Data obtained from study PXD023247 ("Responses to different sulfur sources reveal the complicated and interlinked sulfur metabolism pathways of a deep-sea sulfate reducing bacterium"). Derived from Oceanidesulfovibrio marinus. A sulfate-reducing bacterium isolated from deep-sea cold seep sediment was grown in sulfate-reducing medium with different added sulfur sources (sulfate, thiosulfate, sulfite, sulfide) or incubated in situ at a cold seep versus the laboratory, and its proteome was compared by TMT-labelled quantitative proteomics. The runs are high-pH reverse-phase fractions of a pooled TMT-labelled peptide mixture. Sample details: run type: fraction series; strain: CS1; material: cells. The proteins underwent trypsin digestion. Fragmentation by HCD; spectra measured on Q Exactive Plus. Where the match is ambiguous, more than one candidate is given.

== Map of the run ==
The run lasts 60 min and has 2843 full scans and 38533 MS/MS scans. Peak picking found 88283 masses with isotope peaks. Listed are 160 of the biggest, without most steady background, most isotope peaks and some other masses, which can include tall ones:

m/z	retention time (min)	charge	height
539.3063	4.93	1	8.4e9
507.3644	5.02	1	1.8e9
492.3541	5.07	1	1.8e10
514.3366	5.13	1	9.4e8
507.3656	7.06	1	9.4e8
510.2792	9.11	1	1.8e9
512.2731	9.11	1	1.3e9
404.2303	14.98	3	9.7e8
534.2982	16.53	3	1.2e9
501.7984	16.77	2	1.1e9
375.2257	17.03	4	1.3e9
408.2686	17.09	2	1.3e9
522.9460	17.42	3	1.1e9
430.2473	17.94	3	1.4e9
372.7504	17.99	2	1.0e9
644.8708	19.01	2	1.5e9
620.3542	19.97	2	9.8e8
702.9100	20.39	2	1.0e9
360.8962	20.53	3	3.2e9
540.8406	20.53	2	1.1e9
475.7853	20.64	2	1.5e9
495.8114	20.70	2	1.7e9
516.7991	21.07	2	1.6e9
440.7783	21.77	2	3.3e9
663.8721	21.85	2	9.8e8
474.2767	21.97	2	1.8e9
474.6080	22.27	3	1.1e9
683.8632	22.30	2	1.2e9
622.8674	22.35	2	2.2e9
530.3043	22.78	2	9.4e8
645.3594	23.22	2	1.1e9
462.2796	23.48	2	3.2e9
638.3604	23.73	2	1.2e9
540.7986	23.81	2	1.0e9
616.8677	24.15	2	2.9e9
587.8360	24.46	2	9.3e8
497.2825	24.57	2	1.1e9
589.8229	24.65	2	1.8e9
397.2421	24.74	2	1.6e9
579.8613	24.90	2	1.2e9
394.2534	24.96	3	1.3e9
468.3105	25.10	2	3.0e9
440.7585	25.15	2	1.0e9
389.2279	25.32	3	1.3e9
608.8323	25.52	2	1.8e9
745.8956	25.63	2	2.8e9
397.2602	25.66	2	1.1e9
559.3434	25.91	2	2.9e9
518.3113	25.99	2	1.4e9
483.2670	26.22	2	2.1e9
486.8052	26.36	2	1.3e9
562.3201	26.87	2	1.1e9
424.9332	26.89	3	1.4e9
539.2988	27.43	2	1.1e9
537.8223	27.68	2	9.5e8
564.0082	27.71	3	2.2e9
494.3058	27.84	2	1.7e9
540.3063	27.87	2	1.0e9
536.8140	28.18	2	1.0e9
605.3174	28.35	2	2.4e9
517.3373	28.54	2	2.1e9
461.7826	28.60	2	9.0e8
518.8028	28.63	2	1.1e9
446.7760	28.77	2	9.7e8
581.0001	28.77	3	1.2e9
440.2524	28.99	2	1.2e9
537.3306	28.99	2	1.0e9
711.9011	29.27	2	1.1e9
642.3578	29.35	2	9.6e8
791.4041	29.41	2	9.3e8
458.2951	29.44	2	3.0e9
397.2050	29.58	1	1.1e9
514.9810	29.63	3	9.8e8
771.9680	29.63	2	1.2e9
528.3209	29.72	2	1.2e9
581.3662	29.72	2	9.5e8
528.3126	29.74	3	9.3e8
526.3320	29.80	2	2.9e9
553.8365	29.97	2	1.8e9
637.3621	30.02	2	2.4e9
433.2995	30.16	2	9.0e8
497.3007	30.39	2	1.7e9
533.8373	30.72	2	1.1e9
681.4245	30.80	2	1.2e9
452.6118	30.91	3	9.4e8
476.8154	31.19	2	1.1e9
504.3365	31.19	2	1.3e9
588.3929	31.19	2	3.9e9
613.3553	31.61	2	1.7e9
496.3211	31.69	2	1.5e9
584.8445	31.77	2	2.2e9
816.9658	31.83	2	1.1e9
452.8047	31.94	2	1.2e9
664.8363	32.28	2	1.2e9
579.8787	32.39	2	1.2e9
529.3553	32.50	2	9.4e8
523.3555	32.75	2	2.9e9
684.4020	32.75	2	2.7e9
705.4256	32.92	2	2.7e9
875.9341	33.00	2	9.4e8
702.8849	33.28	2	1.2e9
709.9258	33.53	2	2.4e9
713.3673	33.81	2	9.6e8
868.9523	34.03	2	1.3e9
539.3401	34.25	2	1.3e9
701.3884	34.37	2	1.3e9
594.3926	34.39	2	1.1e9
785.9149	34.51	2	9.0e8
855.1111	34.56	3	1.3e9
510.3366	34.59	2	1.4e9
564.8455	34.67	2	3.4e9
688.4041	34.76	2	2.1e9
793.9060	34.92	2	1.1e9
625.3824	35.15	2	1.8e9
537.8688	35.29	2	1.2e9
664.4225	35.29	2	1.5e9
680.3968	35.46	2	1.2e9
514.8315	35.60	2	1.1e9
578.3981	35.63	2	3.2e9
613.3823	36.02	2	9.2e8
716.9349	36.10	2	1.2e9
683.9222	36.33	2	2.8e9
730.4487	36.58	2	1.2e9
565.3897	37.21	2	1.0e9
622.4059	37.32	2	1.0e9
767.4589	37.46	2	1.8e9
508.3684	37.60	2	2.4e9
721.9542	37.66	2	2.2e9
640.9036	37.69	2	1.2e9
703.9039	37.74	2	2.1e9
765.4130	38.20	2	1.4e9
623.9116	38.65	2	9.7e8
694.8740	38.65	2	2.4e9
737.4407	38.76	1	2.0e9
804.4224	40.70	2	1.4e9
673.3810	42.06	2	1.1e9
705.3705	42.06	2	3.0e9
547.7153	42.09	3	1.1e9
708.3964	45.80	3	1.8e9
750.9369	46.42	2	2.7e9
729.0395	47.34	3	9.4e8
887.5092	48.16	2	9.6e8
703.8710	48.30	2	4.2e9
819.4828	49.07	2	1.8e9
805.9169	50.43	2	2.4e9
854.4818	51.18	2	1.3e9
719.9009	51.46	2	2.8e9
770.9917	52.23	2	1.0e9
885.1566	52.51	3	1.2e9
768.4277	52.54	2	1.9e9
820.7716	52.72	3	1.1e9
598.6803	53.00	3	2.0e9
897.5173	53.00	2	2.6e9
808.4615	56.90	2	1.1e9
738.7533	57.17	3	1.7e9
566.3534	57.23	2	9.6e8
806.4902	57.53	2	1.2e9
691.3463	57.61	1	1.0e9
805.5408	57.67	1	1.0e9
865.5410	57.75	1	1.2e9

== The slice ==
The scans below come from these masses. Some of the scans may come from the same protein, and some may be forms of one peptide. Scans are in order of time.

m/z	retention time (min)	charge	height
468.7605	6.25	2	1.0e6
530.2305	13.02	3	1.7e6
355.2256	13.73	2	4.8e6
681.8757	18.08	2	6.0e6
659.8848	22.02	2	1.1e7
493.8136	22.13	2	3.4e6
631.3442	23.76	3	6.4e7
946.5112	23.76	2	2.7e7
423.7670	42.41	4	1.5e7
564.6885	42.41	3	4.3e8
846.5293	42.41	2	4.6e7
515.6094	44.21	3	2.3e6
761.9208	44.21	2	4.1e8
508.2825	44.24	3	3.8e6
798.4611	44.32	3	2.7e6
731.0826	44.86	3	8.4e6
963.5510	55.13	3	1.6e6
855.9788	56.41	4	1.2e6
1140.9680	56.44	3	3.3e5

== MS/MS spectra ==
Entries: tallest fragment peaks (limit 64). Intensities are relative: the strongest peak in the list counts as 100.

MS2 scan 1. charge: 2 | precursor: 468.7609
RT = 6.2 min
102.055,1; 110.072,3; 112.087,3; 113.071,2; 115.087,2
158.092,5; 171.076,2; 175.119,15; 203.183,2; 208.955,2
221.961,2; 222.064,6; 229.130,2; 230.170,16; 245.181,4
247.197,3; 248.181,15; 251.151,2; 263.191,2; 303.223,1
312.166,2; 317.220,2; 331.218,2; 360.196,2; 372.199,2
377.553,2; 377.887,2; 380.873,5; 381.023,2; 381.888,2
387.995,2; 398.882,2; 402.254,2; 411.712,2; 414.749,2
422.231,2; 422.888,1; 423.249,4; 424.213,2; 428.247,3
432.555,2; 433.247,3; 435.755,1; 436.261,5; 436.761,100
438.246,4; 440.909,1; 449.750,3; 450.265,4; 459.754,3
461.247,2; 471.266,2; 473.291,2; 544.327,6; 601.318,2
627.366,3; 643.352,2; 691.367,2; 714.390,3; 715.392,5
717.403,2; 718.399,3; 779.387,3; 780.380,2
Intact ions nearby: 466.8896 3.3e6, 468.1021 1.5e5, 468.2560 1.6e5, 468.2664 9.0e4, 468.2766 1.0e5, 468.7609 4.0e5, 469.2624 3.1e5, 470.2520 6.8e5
Interpreted peaks:
m/z 175.119: y1 +R
m/z 331.218: b1 +[+229.1629]-T
m/z 402.254: b2 +A
m/z 473.291: b3 +A
m/z 544.327: b4 +A
m/z 691.367: b5 +M[+15.9949]
m/z 158.092: y1-NH3
m/z 229.130: y2-NH3
m/z 471.266: y5-CH4SO
m/z 627.366: b5-CH4SO
m/z 303.223: a1
m/z 436.761: prec-CH4SO++
m/z 459.754: prec-H2O++
m/z 112.087: Imm-R-NH3
m/z 230.170: cleaved tag
Top candidate: [+229.1629]-TAAAM[+15.9949]AR
Estimated confidence: highly likely, 90%
Also possible: none
From: P-type Cu(2+) transporter (DQK91_02300, A0A6P1ZLV6)

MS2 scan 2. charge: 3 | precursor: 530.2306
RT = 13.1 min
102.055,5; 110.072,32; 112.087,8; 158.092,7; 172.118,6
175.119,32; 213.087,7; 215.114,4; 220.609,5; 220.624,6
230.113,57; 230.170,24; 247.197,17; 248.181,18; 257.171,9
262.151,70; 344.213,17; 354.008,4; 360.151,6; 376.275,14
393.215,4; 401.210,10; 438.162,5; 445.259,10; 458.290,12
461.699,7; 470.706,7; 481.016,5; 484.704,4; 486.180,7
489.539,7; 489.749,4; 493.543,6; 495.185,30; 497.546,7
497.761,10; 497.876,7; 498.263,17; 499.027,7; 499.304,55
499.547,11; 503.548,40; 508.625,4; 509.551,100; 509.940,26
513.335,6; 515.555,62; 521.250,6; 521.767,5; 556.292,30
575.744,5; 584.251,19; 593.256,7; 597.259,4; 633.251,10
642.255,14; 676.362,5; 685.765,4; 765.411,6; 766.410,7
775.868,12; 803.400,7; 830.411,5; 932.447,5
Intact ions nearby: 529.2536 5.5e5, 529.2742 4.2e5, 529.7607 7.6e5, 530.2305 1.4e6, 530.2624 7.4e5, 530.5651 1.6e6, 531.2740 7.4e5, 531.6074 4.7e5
Interpreted peaks: none
Top candidate: unidentified

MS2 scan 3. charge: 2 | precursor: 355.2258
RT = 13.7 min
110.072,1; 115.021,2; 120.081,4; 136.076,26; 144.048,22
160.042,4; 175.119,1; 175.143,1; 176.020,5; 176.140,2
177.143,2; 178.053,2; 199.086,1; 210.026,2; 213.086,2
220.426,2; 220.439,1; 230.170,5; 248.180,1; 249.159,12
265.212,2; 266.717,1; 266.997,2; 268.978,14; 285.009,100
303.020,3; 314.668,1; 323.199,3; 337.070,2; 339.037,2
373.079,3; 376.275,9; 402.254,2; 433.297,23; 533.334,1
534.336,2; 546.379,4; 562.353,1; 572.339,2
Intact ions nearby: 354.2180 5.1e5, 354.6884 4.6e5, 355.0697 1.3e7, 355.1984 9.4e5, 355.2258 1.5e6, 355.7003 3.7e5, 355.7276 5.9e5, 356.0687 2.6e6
Interpreted peaks: none
Top candidate: no confident match

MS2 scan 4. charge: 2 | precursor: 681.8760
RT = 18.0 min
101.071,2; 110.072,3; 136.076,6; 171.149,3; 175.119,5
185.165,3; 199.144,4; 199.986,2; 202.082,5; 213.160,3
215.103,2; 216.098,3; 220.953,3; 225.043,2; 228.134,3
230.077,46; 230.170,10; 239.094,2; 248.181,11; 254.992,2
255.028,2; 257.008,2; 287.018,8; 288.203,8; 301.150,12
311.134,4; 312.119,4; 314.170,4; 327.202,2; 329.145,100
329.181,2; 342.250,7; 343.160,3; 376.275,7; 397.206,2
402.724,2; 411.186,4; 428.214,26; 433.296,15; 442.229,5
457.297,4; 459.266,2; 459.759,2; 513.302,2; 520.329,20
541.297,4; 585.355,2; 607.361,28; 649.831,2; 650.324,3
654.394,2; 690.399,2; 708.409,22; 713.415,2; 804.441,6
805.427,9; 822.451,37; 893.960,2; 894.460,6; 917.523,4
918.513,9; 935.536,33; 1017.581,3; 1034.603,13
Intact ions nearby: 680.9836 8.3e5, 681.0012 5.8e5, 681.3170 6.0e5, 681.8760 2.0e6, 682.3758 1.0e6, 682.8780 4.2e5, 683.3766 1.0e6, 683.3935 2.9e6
Interpreted peaks:
m/z 376.275: y1 +K[+229.1629]
m/z 433.296: y2 +G
m/z 520.329: y3 +S
m/z 607.361: y4 +S
m/z 708.409: y5 +T
m/z 822.451: y6 +N
m/z 935.536: y7 +L
m/z 1034.603: y8 +V
m/z 230.077: b2 +ND
m/z 329.145: b3 +V
m/z 428.214: b4 +V
m/z 541.297: b5 +L
m/z 690.399: y5-H2O
m/z 804.441: y6-H2O
m/z 805.427: y6-NH3
m/z 402.724: y6-H2O++
m/z 917.523: y7-H2O
m/z 918.513: y7-NH3
m/z 459.266: y7-H2O++
m/z 459.759: y7-NH3++
m/z 1017.581: y8-NH3
m/z 311.134: b3-H2O
m/z 312.119: b3-NH3
m/z 411.186: b4-NH3
m/z 202.082: a2
m/z 301.150: a3
m/z 513.302: a5
m/z 171.149: int(VV-CO)
m/z 185.165: int(VL-CO)
m/z 199.144: int(VV)
m/z 213.160: int(VL)
m/z 215.103: int(DV)
m/z 216.098: int(NT)
m/z 228.134: int(LN)
m/z 314.170: int(DVV)
m/z 327.202: int(VLN)
m/z 329.181: int(LNT)
m/z 230.170: cleaved tag
Top candidate: NDVVLNTSSGK[+229.1629]
Estimated confidence: almost certain, 99%
Also possible: none
From: Thiamine thiazole synthase (thi4, A0A6P1ZGD2)

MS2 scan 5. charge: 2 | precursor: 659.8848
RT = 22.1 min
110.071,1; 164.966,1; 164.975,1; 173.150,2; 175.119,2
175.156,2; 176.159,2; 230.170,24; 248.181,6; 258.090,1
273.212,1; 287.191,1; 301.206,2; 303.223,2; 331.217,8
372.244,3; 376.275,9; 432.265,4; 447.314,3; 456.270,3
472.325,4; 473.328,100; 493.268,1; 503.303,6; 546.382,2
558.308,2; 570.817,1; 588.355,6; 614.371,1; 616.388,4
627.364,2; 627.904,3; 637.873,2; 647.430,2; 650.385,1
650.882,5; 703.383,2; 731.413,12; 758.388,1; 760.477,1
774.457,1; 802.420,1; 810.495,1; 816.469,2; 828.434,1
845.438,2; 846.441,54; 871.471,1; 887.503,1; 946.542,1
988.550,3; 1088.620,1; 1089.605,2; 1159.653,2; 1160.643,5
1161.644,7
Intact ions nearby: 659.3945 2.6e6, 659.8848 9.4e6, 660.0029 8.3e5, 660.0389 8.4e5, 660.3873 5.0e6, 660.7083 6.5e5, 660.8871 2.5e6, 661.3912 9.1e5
Interpreted peaks:
m/z 376.275: y1 +K[+229.1629]
m/z 473.328: y2 +P
m/z 588.355: y3 +D
m/z 703.383: y4 +D
m/z 816.469: y5 +L
m/z 887.503: y6 +A
m/z 988.550: y7 +T
m/z 331.217: b1 +[+229.1629]-T
m/z 432.265: b2 +T
m/z 503.303: b3 +A
m/z 616.388: b4 +L
m/z 731.413: b5 +D
m/z 846.441: b6 +D
m/z 828.434: b6-H2O
m/z 303.223: a1
m/z 650.882: prec-H2O++
m/z 230.170: cleaved tag
Top candidate: [+229.1629]-TTALDDPK[+229.1629]
Estimated confidence: almost certain, 99%
Also possible: none
From: Response regulator (DQK91_01115, A0A6P1ZPW9)

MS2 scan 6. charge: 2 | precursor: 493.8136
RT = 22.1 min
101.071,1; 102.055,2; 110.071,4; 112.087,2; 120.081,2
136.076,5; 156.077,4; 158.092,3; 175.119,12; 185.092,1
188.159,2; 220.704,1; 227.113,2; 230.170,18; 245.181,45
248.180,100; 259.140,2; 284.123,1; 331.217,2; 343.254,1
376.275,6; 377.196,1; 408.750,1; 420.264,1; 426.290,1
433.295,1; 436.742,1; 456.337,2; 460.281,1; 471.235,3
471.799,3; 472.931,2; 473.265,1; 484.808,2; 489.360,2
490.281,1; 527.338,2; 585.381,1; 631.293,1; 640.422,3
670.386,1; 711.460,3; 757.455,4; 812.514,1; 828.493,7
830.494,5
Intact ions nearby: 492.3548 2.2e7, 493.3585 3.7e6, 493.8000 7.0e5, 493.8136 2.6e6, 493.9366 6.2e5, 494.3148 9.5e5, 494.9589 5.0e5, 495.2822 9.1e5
Interpreted peaks:
m/z 175.119: y1 +R
m/z 426.290: b2 +[+229.1629]-PV
m/z 527.338: b3 +T
m/z 640.422: b4 +I
m/z 711.460: b5 +A
m/z 812.514: b6 +T
m/z 158.092: y1-NH3
m/z 259.140: y2-NH3
m/z 484.808: prec-H2O++
m/z 112.087: Imm-R-NH3
m/z 230.170: cleaved tag
Top candidate: [+229.1629]-PVTIATR
Estimated confidence: more likely than not, 75%
Also possible: none
From: Thiamine thiazole synthase (thi4, A0A6P1ZGD2), if the peptide is right

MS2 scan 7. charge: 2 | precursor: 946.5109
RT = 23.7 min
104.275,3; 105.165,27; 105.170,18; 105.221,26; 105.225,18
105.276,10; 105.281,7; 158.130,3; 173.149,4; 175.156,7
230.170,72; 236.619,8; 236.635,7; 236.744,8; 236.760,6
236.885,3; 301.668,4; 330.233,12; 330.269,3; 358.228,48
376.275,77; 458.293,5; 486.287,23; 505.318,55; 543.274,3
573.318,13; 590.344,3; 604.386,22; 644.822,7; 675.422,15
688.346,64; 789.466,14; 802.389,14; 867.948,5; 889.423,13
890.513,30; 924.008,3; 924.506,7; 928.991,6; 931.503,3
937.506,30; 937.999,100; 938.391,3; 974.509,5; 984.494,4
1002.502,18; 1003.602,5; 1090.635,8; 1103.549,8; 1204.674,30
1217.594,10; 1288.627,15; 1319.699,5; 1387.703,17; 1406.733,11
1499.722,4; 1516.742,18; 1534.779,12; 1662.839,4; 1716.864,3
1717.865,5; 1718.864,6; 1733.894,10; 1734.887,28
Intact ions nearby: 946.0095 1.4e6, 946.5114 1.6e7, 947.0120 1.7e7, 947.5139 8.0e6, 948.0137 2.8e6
Interpreted peaks:
m/z 376.275: y1 +K[+229.1629]
m/z 505.318: y2 +E
m/z 604.386: y3 +V
m/z 675.422: y4 +A
m/z 789.466: y5 +N
m/z 890.513: y6 +T
m/z 1003.602: y7 +I
m/z 1090.635: y8 +S
m/z 1204.674: y9 +N
m/z 1319.699: y10 +D
m/z 1406.733: y11 +S
m/z 1534.779: y12 +Q
m/z 358.228: b1 +[+229.1629]-Q
m/z 486.287: b2 +Q
m/z 573.318: b3 +S
m/z 688.346: b4 +D
m/z 802.389: b5 +N
m/z 889.423: b6 +S
m/z 1002.502: b7 +I
m/z 1103.549: b8 +T
m/z 1217.594: b9 +N
m/z 1288.627: b10 +A
m/z 1387.703: b11 +V
m/z 1516.742: b12 +E
m/z 984.494: b7-H2O
m/z 1499.722: b12-NH3
m/z 330.233: a1
m/z 458.293: a2
m/z 974.509: a7
m/z 937.506: prec-H2O++
m/z 937.999: prec-NH3++
m/z 230.170: cleaved tag
Top candidate: [+229.1629]-QQSDNSITNAVEK[+229.1629]
Estimated confidence: almost certain, 99%
Also possible: none
From: P-type Cu(2+) transporter (DQK91_02300, A0A6P1ZLV6)

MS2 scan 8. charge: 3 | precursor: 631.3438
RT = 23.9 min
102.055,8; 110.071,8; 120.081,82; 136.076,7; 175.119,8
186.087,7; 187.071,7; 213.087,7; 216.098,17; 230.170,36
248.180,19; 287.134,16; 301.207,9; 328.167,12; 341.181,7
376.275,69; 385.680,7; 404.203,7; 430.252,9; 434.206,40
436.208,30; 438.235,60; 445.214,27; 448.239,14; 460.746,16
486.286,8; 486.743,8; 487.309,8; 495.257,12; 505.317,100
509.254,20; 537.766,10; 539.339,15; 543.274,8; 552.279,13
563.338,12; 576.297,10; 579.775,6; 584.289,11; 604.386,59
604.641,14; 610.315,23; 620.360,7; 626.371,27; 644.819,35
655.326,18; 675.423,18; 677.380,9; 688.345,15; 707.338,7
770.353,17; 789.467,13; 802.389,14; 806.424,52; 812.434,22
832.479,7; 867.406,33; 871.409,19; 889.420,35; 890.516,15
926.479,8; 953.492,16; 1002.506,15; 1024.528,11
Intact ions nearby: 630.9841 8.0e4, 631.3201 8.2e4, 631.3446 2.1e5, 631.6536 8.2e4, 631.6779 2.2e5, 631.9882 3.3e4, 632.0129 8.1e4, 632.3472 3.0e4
Same neutral mass as scan 7, in a different charge state and at about the same time. Recurring here: that scan's b6, b7, y1, y2, y3, y4, y5 and y6.
Interpreted peaks:
m/z 376.275: y1 +K[+229.1629]
m/z 505.317: y2 +E
m/z 604.386: y3 +V
m/z 675.423: y4 +A
m/z 789.467: y5 +N
m/z 890.516: y6 +T
m/z 486.286: b2 +[+229.1629]-QQ
m/z 688.345: b4 +SD
m/z 802.389: b5 +N
m/z 889.420: b6 +S
m/z 1002.506: b7 +I
m/z 487.309: y2-H2O
m/z 871.409: b6-H2O
m/z 287.134: int(TNA)
m/z 102.055: Imm-E
m/z 230.170: cleaved tag
Top candidate: [+229.1629]-QQSDNSITNAVEK[+229.1629]
Estimated confidence: almost certain, 99%
Also possible: none
From: P-type Cu(2+) transporter (DQK91_02300, A0A6P1ZLV6)

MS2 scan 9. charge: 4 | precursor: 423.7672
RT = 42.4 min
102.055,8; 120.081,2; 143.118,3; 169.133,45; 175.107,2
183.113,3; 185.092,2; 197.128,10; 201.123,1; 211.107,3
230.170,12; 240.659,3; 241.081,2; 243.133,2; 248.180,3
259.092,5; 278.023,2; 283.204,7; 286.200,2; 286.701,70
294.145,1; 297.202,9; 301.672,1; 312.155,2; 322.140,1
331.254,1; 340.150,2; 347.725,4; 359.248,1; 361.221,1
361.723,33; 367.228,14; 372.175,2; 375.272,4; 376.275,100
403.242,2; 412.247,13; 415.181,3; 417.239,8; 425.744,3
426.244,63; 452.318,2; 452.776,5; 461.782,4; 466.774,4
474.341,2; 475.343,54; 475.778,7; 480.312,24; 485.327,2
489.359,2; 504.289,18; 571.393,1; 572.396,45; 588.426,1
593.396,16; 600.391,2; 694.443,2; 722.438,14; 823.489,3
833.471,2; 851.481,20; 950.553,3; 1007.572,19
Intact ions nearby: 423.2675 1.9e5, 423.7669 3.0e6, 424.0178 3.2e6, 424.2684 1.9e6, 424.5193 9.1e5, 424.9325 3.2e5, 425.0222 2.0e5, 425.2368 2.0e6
Interpreted peaks:
m/z 376.275: y1 +K[+229.1629]
m/z 475.343: y2 +V
m/z 572.396: y3 +P
m/z 286.701: y3++
m/z 367.228: b1 +[+229.1629]-H
m/z 480.312: b2 +L
m/z 240.659: b2++
m/z 593.396: b3 +L
m/z 297.202: b3++
m/z 722.438: b4 +E
m/z 361.723: b4++
m/z 851.481: b5 +E
m/z 426.244: b5++
m/z 950.553: b6 +V
m/z 475.778: b6++
m/z 1007.572: b7 +G
m/z 504.289: b7++
m/z 359.248: y1-NH3
m/z 833.471: b5-H2O
m/z 417.239: b5-H2O++
m/z 466.774: b6-H2O++
m/z 452.318: a2
m/z 694.443: a4
m/z 823.489: a5
m/z 169.133: int(PV-CO)
m/z 197.128: int(PV)
m/z 241.081: int(EE-H2O)
m/z 243.133: int(LE)
m/z 259.092: int(EE)
m/z 372.175: int(LEE)
m/z 415.181: int(EEVG)
m/z 102.055: Imm-E
m/z 230.170: cleaved tag
Top candidate: [+229.1629]-HLLEEVGIPVK[+229.1629]
Estimated confidence: almost certain, 99%
Also possible: none
From: Thiamine thiazole synthase (thi4, A0A6P1ZGD2)

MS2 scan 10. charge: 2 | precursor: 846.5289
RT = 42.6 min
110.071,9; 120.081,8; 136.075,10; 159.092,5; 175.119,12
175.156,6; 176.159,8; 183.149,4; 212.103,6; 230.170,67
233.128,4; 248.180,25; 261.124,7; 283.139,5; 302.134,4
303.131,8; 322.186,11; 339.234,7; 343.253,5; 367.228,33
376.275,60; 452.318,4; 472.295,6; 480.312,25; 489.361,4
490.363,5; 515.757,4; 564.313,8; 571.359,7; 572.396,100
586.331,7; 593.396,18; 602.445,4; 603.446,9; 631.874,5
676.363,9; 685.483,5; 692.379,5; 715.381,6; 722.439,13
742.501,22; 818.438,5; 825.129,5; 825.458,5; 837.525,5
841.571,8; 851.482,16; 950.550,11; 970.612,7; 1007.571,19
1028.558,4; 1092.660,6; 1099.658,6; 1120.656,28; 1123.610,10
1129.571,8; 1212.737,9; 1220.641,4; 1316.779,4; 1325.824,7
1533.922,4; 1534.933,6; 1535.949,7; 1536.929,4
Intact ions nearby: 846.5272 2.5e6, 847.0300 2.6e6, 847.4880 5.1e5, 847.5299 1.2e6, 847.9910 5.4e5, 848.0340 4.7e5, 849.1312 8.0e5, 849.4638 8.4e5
The same neutral mass as scan 9, in a different charge state and at about the same time. Shared peaks include scan 9's b2, b3, b4, b5, b6, b7, y1 and y3.
Interpreted peaks:
m/z 376.275: y1 +K[+229.1629]
m/z 572.396: y3 +PV
m/z 685.483: y4 +I
m/z 742.501: y5 +G
m/z 841.571: y6 +V
m/z 970.612: y7 +E
m/z 1099.658: y8 +E
m/z 1212.737: y9 +L
m/z 1325.824: y10 +L
m/z 367.228: b1 +[+229.1629]-H
m/z 480.312: b2 +L
m/z 593.396: b3 +L
m/z 722.439: b4 +E
m/z 851.482: b5 +E
m/z 950.550: b6 +V
m/z 1007.571: b7 +G
m/z 1120.656: b8 +I
m/z 1316.779: b10 +PV
m/z 339.234: a1
m/z 452.318: a2
m/z 1092.660: a8
m/z 837.525: prec-H2O++
m/z 110.071: Imm-H
m/z 230.170: cleaved tag
Top candidate: [+229.1629]-HLLEEVGIPVK[+229.1629]
Estimated confidence: almost certain, 99%
Also possible: none
From: Thiamine thiazole synthase (thi4, A0A6P1ZGD2)

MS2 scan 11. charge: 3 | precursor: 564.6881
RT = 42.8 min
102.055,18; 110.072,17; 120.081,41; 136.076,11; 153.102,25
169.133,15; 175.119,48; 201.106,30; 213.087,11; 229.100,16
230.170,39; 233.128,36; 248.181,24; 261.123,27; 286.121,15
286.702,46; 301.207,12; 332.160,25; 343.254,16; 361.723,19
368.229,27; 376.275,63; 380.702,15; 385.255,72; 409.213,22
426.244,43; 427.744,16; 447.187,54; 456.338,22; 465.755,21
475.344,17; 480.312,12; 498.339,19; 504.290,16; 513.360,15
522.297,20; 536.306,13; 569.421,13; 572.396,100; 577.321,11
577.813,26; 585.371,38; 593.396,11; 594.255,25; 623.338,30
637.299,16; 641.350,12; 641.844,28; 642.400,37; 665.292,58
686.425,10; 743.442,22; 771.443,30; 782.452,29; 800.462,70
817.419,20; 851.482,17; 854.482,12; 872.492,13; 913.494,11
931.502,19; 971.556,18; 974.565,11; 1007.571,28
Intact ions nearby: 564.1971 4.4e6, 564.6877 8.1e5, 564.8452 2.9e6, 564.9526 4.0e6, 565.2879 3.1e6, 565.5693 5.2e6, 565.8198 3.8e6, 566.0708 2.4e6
The same neutral mass as scan 10, in a different charge state and at about the same time. Shared peaks include scan 10's b2, b3, b5, b7, y1 and y3.
Interpreted peaks:
m/z 376.275: y1 +K[+229.1629]
m/z 475.344: y2 +V
m/z 572.396: y3 +P
m/z 286.702: y3++
m/z 480.312: b2 +[+229.1629]-HL
m/z 593.396: b3 +L
m/z 361.723: b4++ +E
m/z 851.482: b5 +E
m/z 426.244: b5++
m/z 1007.571: b7 +VG
m/z 504.290: b7++
m/z 102.055: Imm-E
m/z 110.072: Imm-H
m/z 230.170: cleaved tag
Top candidate: [+229.1629]-HLLEEVGIPVK[+229.1629]
Estimated confidence: almost certain, 98%
Also possible: none
From: Thiamine thiazole synthase (thi4, A0A6P1ZGD2)

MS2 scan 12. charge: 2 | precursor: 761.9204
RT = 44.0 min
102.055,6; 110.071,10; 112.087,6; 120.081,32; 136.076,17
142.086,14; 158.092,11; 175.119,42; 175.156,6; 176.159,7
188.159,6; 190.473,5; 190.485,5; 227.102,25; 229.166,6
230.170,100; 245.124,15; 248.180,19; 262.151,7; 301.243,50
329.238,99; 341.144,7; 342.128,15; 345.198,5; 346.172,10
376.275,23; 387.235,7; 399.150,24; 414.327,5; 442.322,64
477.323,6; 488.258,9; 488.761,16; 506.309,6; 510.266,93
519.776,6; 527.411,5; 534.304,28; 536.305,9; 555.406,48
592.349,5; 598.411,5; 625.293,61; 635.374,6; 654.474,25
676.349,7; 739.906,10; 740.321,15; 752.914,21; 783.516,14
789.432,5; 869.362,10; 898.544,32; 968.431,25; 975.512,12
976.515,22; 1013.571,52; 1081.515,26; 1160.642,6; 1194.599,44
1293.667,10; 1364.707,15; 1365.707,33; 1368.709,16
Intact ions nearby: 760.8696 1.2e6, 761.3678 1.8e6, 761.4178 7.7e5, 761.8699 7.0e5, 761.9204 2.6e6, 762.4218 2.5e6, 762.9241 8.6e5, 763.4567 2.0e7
Interpreted peaks:
m/z 175.119: y1 +R
m/z 262.151: y2 +S
m/z 510.266: y4 +FT
m/z 625.293: y5 +D
m/z 740.321: y6 +D
m/z 869.362: y7 +E
m/z 968.431: y8 +V
m/z 1081.515: y9 +I
m/z 1194.599: y10 +L
m/z 329.238: b1 +[+229.1629]-V
m/z 442.322: b2 +L
m/z 555.406: b3 +I
m/z 654.474: b4 +V
m/z 783.516: b5 +E
m/z 898.544: b6 +D
m/z 1013.571: b7 +D
m/z 1160.642: b8 +F
m/z 158.092: y1-NH3
m/z 245.124: y2-NH3
m/z 346.172: y3-NH3
m/z 301.243: a1
m/z 414.327: a2
m/z 527.411: a3
m/z 752.914: prec-H2O++
m/z 102.055: Imm-E
m/z 112.087: Imm-R-NH3
m/z 120.081: Imm-F
m/z 230.170: cleaved tag
Top candidate: [+229.1629]-VLIVEDDFTSR
Estimated confidence: almost certain, 99%
Also possible: none
From: Response regulator (DQK91_01115, A0A6P1ZPW9)

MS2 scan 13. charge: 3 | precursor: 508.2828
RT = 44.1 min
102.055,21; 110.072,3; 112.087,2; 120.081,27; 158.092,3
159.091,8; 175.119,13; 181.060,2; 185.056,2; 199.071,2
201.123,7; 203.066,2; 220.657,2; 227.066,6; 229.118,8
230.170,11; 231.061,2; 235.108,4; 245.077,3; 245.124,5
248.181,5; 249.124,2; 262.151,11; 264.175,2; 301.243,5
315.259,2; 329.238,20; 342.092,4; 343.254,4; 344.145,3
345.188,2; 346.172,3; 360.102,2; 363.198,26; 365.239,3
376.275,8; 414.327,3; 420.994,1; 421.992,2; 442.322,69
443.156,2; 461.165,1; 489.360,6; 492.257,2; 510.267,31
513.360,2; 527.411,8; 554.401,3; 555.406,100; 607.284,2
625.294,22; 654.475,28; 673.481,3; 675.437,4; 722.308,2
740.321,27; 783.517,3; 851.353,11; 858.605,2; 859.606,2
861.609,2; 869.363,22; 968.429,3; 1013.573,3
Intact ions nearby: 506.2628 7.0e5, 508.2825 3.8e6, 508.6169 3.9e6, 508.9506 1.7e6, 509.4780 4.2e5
Same neutral mass as scan 12, at another charge and at about the same time. Shared peaks include scan 12's b7, y1, y2, y4, y5, y6, y7 and y8.
Interpreted peaks:
m/z 175.119: y1 +R
m/z 262.151: y2 +S
m/z 363.198: y3 +T
m/z 510.267: y4 +F
m/z 625.294: y5 +D
m/z 740.321: y6 +D
m/z 869.363: y7 +E
m/z 968.429: y8 +V
m/z 329.238: b1 +[+229.1629]-V
m/z 442.322: b2 +L
m/z 555.406: b3 +I
m/z 654.475: b4 +V
m/z 783.517: b5 +E
m/z 1013.573: b7 +DD
m/z 158.092: y1-NH3
m/z 245.124: y2-NH3
m/z 345.188: y3-H2O
m/z 346.172: y3-NH3
m/z 492.257: y4-H2O
m/z 607.284: y5-H2O
m/z 722.308: y6-H2O
m/z 851.353: y7-H2O
m/z 301.243: a1
m/z 414.327: a2
m/z 527.411: a3
m/z 201.123: int(VE-CO)
m/z 203.066: int(DD-CO)
m/z 227.066: int(ED-H2O)
m/z 229.118: int(VE)
m/z 231.061: int(DD)
m/z 245.077: int(ED)
m/z 249.124: int(FT)
m/z 342.092: int(EDD-H2O)
m/z 344.145: int(VED)
m/z 360.102: int(EDD)
m/z 102.055: Imm-E
m/z 112.087: Imm-R-NH3
m/z 120.081: Imm-F
m/z 230.170: cleaved tag
Top candidate: [+229.1629]-VLIVEDDFTSR
Estimated confidence: almost certain, 99%
Also possible: none
From: Response regulator (DQK91_01115, A0A6P1ZPW9)

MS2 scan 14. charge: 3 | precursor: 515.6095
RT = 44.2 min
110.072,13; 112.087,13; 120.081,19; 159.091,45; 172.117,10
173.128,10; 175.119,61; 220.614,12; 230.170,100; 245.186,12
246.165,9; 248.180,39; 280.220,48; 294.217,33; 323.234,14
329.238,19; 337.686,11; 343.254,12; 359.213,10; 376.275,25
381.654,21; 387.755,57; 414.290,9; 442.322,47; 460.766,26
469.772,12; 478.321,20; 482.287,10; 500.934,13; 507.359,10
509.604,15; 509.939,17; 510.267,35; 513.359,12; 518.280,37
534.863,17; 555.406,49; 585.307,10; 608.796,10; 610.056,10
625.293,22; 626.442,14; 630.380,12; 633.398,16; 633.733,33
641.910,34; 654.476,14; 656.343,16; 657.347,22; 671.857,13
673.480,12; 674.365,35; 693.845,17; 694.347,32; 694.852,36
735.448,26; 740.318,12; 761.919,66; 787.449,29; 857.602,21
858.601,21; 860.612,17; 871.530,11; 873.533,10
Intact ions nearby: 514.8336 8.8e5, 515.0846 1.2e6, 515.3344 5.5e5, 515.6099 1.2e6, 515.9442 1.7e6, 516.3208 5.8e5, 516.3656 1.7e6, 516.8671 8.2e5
Compared with scan 13, the neutral mass is about 21.98 Da heavier. The peaks in common include that scan's b1, b2, b3, b4, y1, y4 and y5.
Interpreted peaks:
m/z 175.119: y1 +R
m/z 510.267: y4 +FTS
m/z 625.293: y5 +D
m/z 381.654: y6++ +D[+21.9819]
m/z 608.796: y10++
m/z 329.238: b1 +[+229.1629]-V
m/z 442.322: b2 +L
m/z 555.406: b3 +I
m/z 654.476: b4 +V
m/z 509.604: prec-H2O+++
m/z 112.087: Imm-R-NH3
m/z 120.081: Imm-F
m/z 230.170: cleaved tag
m/z 509.939: prec-H2O+++ isotope
Top candidate: [+229.1629]-VLIVEDDFTSR and a sodium ion in place of a proton (+21.982 Da), position not fixed by the fragments
Estimated confidence: highly likely, 90%
Also possible: none
From: Response regulator (DQK91_01115, A0A6P1ZPW9)

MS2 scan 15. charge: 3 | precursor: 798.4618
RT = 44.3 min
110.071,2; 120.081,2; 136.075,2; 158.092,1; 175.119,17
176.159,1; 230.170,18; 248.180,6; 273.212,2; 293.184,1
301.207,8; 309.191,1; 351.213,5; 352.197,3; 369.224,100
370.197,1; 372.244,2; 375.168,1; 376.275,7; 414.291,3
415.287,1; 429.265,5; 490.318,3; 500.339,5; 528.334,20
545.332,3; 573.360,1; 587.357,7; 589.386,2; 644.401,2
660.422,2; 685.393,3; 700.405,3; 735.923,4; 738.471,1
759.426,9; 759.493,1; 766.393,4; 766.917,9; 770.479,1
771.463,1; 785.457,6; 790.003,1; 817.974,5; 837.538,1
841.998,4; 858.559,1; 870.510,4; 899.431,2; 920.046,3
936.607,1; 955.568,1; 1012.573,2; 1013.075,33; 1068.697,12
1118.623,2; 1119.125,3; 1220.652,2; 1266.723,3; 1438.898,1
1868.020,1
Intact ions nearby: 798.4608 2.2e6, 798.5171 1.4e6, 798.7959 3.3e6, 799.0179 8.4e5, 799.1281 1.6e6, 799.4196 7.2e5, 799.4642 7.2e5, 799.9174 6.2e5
Interpreted peaks:
m/z 175.119: y1 +R
m/z 369.224: y3 +PP
m/z 1220.652: y12
m/z 817.974: y14++ +GK[+229.1629]
m/z 301.207: b1 +[+229.1629]-A
m/z 414.291: b2 +L
m/z 545.332: b3 +M
m/z 644.401: b4 +V
m/z 759.426: b5 +D
m/z 587.357: b7++ +GK[+229.1629]
m/z 700.405: b9++ +PE
m/z 735.923: b10++ +A
m/z 785.457: b11++ +V
m/z 841.998: b12++ +L
m/z 870.510: b13++ +G
m/z 920.046: b14++ +V
m/z 955.568: b15++ +A
m/z 1013.075: b16++ +D
m/z 158.092: y1-NH3
m/z 351.213: y3-H2O
m/z 352.197: y3-NH3
m/z 273.212: a1
m/z 415.287: int(GK[+229.1629])
m/z 230.170: cleaved tag
Top candidate: [+229.1629]-ALMVDGK[+229.1629]PEAVLGVADPPR
Estimated confidence: almost certain, 99%
Also possible: none
From: P-type Cu(2+) transporter (DQK91_02300, A0A6P1ZLV6)

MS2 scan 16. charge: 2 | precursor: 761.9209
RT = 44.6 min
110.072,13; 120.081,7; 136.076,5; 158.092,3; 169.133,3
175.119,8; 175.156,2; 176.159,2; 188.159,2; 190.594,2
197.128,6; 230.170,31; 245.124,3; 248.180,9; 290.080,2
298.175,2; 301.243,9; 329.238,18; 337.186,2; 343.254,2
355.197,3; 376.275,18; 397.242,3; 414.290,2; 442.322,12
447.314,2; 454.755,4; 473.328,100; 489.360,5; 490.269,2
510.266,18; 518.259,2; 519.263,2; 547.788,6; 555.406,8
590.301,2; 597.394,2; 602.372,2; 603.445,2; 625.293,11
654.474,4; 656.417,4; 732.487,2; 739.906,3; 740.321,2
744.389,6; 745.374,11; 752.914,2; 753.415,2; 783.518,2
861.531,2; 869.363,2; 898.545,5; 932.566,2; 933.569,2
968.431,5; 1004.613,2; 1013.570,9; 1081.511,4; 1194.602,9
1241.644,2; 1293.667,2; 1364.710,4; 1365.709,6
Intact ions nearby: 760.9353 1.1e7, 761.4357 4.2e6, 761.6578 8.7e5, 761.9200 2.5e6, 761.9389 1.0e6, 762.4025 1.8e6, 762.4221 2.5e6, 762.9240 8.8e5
The same neutral mass as scan 13, at another charge and at about the same time. The peaks in common include scan 13's b5, b7, y1, y4, y5, y6, y7 and y8.
Interpreted peaks:
m/z 175.119: y1 +R
m/z 510.266: y4 +FTS
m/z 625.293: y5 +D
m/z 740.321: y6 +D
m/z 869.363: y7 +E
m/z 968.431: y8 +V
m/z 1081.511: y9 +I
m/z 1194.602: y10 +L
m/z 329.238: b1 +[+229.1629]-V
m/z 442.322: b2 +L
m/z 555.406: b3 +I
m/z 654.474: b4 +V
m/z 783.518: b5 +E
m/z 898.545: b6 +D
m/z 1013.570: b7 +D
m/z 158.092: y1-NH3
m/z 245.124: y2-NH3
m/z 301.243: a1
m/z 752.914: prec-H2O++
m/z 120.081: Imm-F
m/z 230.170: cleaved tag
m/z 753.415: prec-H2O++ isotope
Top candidate: [+229.1629]-VLIVEDDFTSR
Estimated confidence: almost certain, 99%
Also possible: none
From: Response regulator (DQK91_01115, A0A6P1ZPW9)

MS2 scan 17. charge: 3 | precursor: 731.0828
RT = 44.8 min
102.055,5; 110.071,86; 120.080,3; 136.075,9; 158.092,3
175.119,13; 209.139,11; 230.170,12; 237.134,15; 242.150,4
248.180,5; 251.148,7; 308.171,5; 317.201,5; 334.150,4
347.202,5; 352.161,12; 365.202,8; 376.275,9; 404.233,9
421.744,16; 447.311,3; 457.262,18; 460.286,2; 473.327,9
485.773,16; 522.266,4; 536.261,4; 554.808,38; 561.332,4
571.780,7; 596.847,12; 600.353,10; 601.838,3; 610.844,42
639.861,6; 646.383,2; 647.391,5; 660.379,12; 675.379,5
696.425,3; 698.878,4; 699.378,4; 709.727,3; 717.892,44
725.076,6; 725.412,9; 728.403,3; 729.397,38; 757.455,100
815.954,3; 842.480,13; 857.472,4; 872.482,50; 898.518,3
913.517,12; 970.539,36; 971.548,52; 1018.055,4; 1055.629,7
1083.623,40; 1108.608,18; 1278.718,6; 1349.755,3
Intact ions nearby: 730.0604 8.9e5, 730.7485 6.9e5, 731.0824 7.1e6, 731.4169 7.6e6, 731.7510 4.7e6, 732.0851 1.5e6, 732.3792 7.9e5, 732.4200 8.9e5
Interpreted peaks:
m/z 175.119: y1 +R
m/z 347.202: y3 +AT
m/z 460.286: y4 +I
m/z 561.332: y5 +T
m/z 757.455: y7 +PV
m/z 872.482: y8 +D
m/z 971.548: y9 +V
m/z 1108.608: y10 +H
m/z 554.808: y10++
m/z 1278.718: y12 +GL
m/z 639.861: y12++
m/z 1349.755: y13 +A
m/z 675.379: y13++
m/z 317.201: b1 +[+229.1629]-S
m/z 404.233: b2 +S
m/z 600.353: b4 +PV
m/z 729.397: b5 +E
m/z 842.480: b6 +I
m/z 913.517: b7 +A
m/z 970.539: b8 +G
m/z 1083.623: b9 +L
m/z 610.844: b10++ +H
m/z 660.379: b11++ +V
m/z 717.892: b12++ +D
m/z 815.954: b14++ +PV
m/z 158.092: y1-NH3
m/z 601.838: b10-H2O++
m/z 857.472: b15-H2O++
m/z 1055.629: a9
m/z 725.076: prec-H2O+++
m/z 209.139: int(HV-CO)
m/z 237.134: int(HV)
m/z 242.150: int(IAG)
m/z 251.148: int(LH)
m/z 308.171: int(GLH)
m/z 352.161: int(HVD)
m/z 102.055: Imm-E
m/z 110.071: Imm-H
m/z 230.170: cleaved tag
m/z 725.412: prec-H2O+++ isotope
Top candidate: [+229.1629]-SSPVEIAGLHVDPVTIATR
Estimated confidence: almost certain, 99%
Also possible: none
From: Thiamine thiazole synthase (thi4, A0A6P1ZGD2)

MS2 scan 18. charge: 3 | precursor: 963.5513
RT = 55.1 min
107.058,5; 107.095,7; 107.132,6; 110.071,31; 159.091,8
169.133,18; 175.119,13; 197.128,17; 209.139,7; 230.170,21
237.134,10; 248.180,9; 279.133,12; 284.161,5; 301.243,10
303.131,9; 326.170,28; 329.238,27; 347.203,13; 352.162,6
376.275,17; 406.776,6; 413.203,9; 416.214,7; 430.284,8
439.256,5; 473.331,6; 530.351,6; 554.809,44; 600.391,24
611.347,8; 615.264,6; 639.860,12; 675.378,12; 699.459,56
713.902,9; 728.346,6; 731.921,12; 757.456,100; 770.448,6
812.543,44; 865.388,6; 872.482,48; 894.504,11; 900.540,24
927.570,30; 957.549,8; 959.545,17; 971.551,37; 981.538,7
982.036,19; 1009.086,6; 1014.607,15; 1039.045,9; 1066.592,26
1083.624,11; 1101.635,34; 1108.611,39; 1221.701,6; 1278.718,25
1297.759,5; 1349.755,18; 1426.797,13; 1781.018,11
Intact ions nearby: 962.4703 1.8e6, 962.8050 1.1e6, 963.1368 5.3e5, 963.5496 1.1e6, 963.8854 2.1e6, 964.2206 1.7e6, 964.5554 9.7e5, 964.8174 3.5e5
Compared with scan 17, this peptide measures about 697.41 Da heavier. Recurring here: scan 17's y8, y9, y10, y10++, y12, y12++, y13 and y13++. Shifted by that mass: that scan's b1 to 1014.607 (b8 here), b2 to 1101.635 (b9 here), b4 to 1297.759 (b11 here), b5 to 1426.797 (b12 here), b9 to 1781.018 (b16 here).
Interpreted peaks:
m/z 175.119: y1 +R
m/z 347.203: y3 +AT
m/z 757.456: y7
m/z 872.482: y8 +D
m/z 971.551: y9 +V
m/z 1108.611: y10 +H
m/z 554.809: y10++
m/z 1221.701: y11 +L
m/z 611.347: y11++
m/z 1278.718: y12 +G
m/z 639.860: y12++
m/z 1349.755: y13 +A
m/z 675.378: y13++
m/z 731.921: y14++ +I
m/z 894.504: y17++ +PVE
m/z 981.538: y19++ +SS
m/z 1039.045: y20++ +N[+0.9840]
m/z 329.238: b1 +[+229.1629]-V
m/z 430.284: b2 +T
m/z 600.391: b4 +GL
m/z 699.459: b5 +V
m/z 812.543: b6 +I
m/z 927.570: b7 +N[+0.9840]
m/z 1014.607: b8 +S
m/z 1101.635: b9 +S
m/z 1297.759: b11 +PV
m/z 1426.797: b12 +E
m/z 1781.018: b16
m/z 959.545: b17++ +H
m/z 1009.086: b18++ +V
m/z 1066.592: b19++ +D
m/z 1083.624: b9-H2O
m/z 301.243: a1
m/z 957.549: prec-H2O+++
m/z 169.133: int(PV-CO)
m/z 197.128: int(PV)
m/z 209.139: int(HV-CO)
m/z 237.134: int(HV)
m/z 284.161: int(SPV)
m/z 326.170: int(PVE)
m/z 352.162: int(HVD)
m/z 413.203: int(SPVE)
m/z 439.256: int(PVEI)
m/z 110.071: Imm-H
m/z 230.170: cleaved tag
Top candidate: [+229.1629]-VTGLVIN[+0.9840]SSPVEIAGLHVDPVTIATR
Estimated confidence: almost certain, 99%
Also possible: none
From: Thiamine thiazole synthase (thi4, A0A6P1ZGD2)

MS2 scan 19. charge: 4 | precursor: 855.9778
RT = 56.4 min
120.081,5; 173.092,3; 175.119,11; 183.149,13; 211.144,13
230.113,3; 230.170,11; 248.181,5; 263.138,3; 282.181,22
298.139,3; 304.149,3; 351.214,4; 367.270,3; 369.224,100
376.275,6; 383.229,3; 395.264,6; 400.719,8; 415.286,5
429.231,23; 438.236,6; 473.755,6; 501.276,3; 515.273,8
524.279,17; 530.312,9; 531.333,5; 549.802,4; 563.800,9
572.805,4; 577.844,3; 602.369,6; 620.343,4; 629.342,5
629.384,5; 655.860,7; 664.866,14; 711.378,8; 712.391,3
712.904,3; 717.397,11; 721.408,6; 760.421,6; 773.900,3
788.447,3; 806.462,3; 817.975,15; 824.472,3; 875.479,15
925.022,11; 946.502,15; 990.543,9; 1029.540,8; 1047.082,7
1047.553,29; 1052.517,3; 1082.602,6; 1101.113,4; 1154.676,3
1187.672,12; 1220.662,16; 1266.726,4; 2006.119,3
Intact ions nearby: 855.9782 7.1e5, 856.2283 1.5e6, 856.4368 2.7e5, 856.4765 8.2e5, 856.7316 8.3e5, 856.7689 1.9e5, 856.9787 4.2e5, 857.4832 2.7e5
Against scan 15, this peptide measures about 1027.52 Da heavier. Recurring here: that scan's y1, y3, y12 and y14++. Shifted by that mass, divided by the ion's charge: scan 15's b7++ to 1101.113 (b18++ here).
Interpreted peaks:
m/z 175.119: y1 +R
m/z 369.224: y3 +PP
m/z 711.378: y7
m/z 1220.662: y12
m/z 817.975: y14++ +GK[+229.1629]
m/z 925.022: y16++ +VD
m/z 990.543: y17++ +M
m/z 1047.082: y18++ +L
m/z 1082.602: y19++ +A
m/z 1187.672: y21++ +PL
m/z 531.333: b3 +[+229.1629]-STL
m/z 602.369: b4 +A
m/z 717.397: b5 +D
m/z 946.502: b8 +TGA
m/z 1047.553: b9 +T
m/z 1101.113: b18++
m/z 351.214: y3-H2O
m/z 1029.540: b9-H2O
m/z 173.092: int(AT)
m/z 183.149: int(PL-CO)
m/z 211.144: int(PL)
m/z 230.113: int(TGA)
m/z 282.181: int(PLA)
m/z 298.139: int(PEA)
m/z 383.229: int(ATPL)
m/z 395.264: int(PLAL)
m/z 415.286: int(GK[+229.1629])
m/z 530.312: int(DGK[+229.1629])
m/z 629.384: int(VDGK[+229.1629])
m/z 230.170: cleaved tag
Top candidate: [+229.1629]-STLADTGATPLALMVDGK[+229.1629]PEAVLGVADPPR
Estimated confidence: almost certain, 99%
Also possible: none
From: P-type Cu(2+) transporter (DQK91_02300, A0A6P1ZLV6)

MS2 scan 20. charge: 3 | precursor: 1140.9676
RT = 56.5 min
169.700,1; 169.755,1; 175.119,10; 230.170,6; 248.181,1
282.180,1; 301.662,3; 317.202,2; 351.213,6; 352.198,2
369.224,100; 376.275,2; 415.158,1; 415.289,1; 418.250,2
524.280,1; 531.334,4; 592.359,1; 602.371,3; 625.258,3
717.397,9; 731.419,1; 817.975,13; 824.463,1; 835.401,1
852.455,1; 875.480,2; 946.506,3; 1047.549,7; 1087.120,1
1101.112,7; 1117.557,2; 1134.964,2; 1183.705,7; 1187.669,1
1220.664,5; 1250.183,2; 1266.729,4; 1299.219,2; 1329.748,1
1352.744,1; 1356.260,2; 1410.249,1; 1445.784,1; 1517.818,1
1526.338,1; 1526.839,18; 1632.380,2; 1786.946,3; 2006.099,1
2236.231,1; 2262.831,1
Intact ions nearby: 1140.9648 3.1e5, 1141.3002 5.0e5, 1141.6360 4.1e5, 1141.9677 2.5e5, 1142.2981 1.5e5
The same neutral mass as scan 19, in a different charge state and at about the same time. Shared peaks include scan 19's b8, b9, b18++, y1, y3, y12, y14++ and y21++.
Interpreted peaks:
m/z 175.119: y1 +R
m/z 369.224: y3 +PP
m/z 824.463: y8
m/z 1220.664: y12
m/z 817.975: y14++ +GK[+229.1629]
m/z 1187.669: y21++
m/z 1352.744: y25++
m/z 1410.249: y26++ +D
m/z 1445.784: y27++ +A
m/z 317.202: b1 +[+229.1629]-S
m/z 418.250: b2 +T
m/z 531.334: b3 +L
m/z 602.371: b4 +A
m/z 717.397: b5 +D
m/z 946.506: b8 +TGA
m/z 1047.549: b9 +T
m/z 1786.946: b16
m/z 1101.112: b18++ +GK[+229.1629]
m/z 1299.219: b22++
m/z 1526.839: b27++
m/z 351.213: y3-H2O
m/z 352.198: y3-NH3
m/z 1517.818: b27-H2O++
m/z 1134.964: prec-H2O+++
m/z 282.180: int(PLA)
m/z 415.289: int(GK[+229.1629])
m/z 230.170: cleaved tag
Top candidate: [+229.1629]-STLADTGATPLALMVDGK[+229.1629]PEAVLGVADPPR
Estimated confidence: highly likely, 90%
Also possible: none
From: P-type Cu(2+) transporter (DQK91_02300, A0A6P1ZLV6)

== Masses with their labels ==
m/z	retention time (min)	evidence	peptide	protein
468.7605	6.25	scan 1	[+229.1629]-TAAAM[+15.9949]AR	P-type Cu(2+) transporter (A0A6P1ZLV6)
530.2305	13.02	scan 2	not assigned	-
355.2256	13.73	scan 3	not assigned	-
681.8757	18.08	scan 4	NDVVLNTSSGK[+229.1629]	thi4
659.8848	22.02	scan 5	[+229.1629]-TTALDDPK[+229.1629]	Response regulator (A0A6P1ZPW9)
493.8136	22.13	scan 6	[+229.1629]-PVTIATR (uncertain)	thi4, if the peptide is right
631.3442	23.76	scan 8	[+229.1629]-QQSDNSITNAVEK[+229.1629]	P-type Cu(2+) transporter (A0A6P1ZLV6)
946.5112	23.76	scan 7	[+229.1629]-QQSDNSITNAVEK[+229.1629]	P-type Cu(2+) transporter (A0A6P1ZLV6)
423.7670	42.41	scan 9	[+229.1629]-HLLEEVGIPVK[+229.1629]	thi4
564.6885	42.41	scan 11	[+229.1629]-HLLEEVGIPVK[+229.1629]	thi4
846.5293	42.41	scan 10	[+229.1629]-HLLEEVGIPVK[+229.1629]	thi4
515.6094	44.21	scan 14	[+229.1629]-VLIVEDDFTSR and a sodium ion in place of a proton (+21.982 Da), position not fixed by the fragments	Response regulator (A0A6P1ZPW9)
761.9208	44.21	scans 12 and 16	[+229.1629]-VLIVEDDFTSR	Response regulator (A0A6P1ZPW9)
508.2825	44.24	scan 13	[+229.1629]-VLIVEDDFTSR	Response regulator (A0A6P1ZPW9)
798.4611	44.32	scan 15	[+229.1629]-ALMVDGK[+229.1629]PEAVLGVADPPR	P-type Cu(2+) transporter (A0A6P1ZLV6)
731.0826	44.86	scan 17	[+229.1629]-SSPVEIAGLHVDPVTIATR	thi4
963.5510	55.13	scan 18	[+229.1629]-VTGLVIN[+0.9840]SSPVEIAGLHVDPVTIATR	thi4
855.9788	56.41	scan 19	[+229.1629]-STLADTGATPLALMVDGK[+229.1629]PEAVLGVADPPR	P-type Cu(2+) transporter (A0A6P1ZLV6)
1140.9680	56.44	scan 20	[+229.1629]-STLADTGATPLALMVDGK[+229.1629]PEAVLGVADPPR	P-type Cu(2+) transporter (A0A6P1ZLV6)

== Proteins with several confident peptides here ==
- Scans 1, 7, 8, 15, 19 and 20: 4 peptides of P-type Cu(2+) transporter (DQK91_02300, A0A6P1ZLV6). These scans cover residues 55-67, 649-678 and 705-711 of its 877 residues.
- Scans 4, 9, 10, 11, 17 and 18: 4 peptides of Thiamine thiazole synthase (thi4, A0A6P1ZGD2). These scans cover residues 84-94, 143-168 and 188-198 of its 267 residues. Scan 6 may belong here too.
- Scans 5, 12, 13, 14 and 16: 2 peptides of Response regulator (DQK91_01115, A0A6P1ZPW9). These scans cover residues 3-13 and 90-97 of its 132 residues.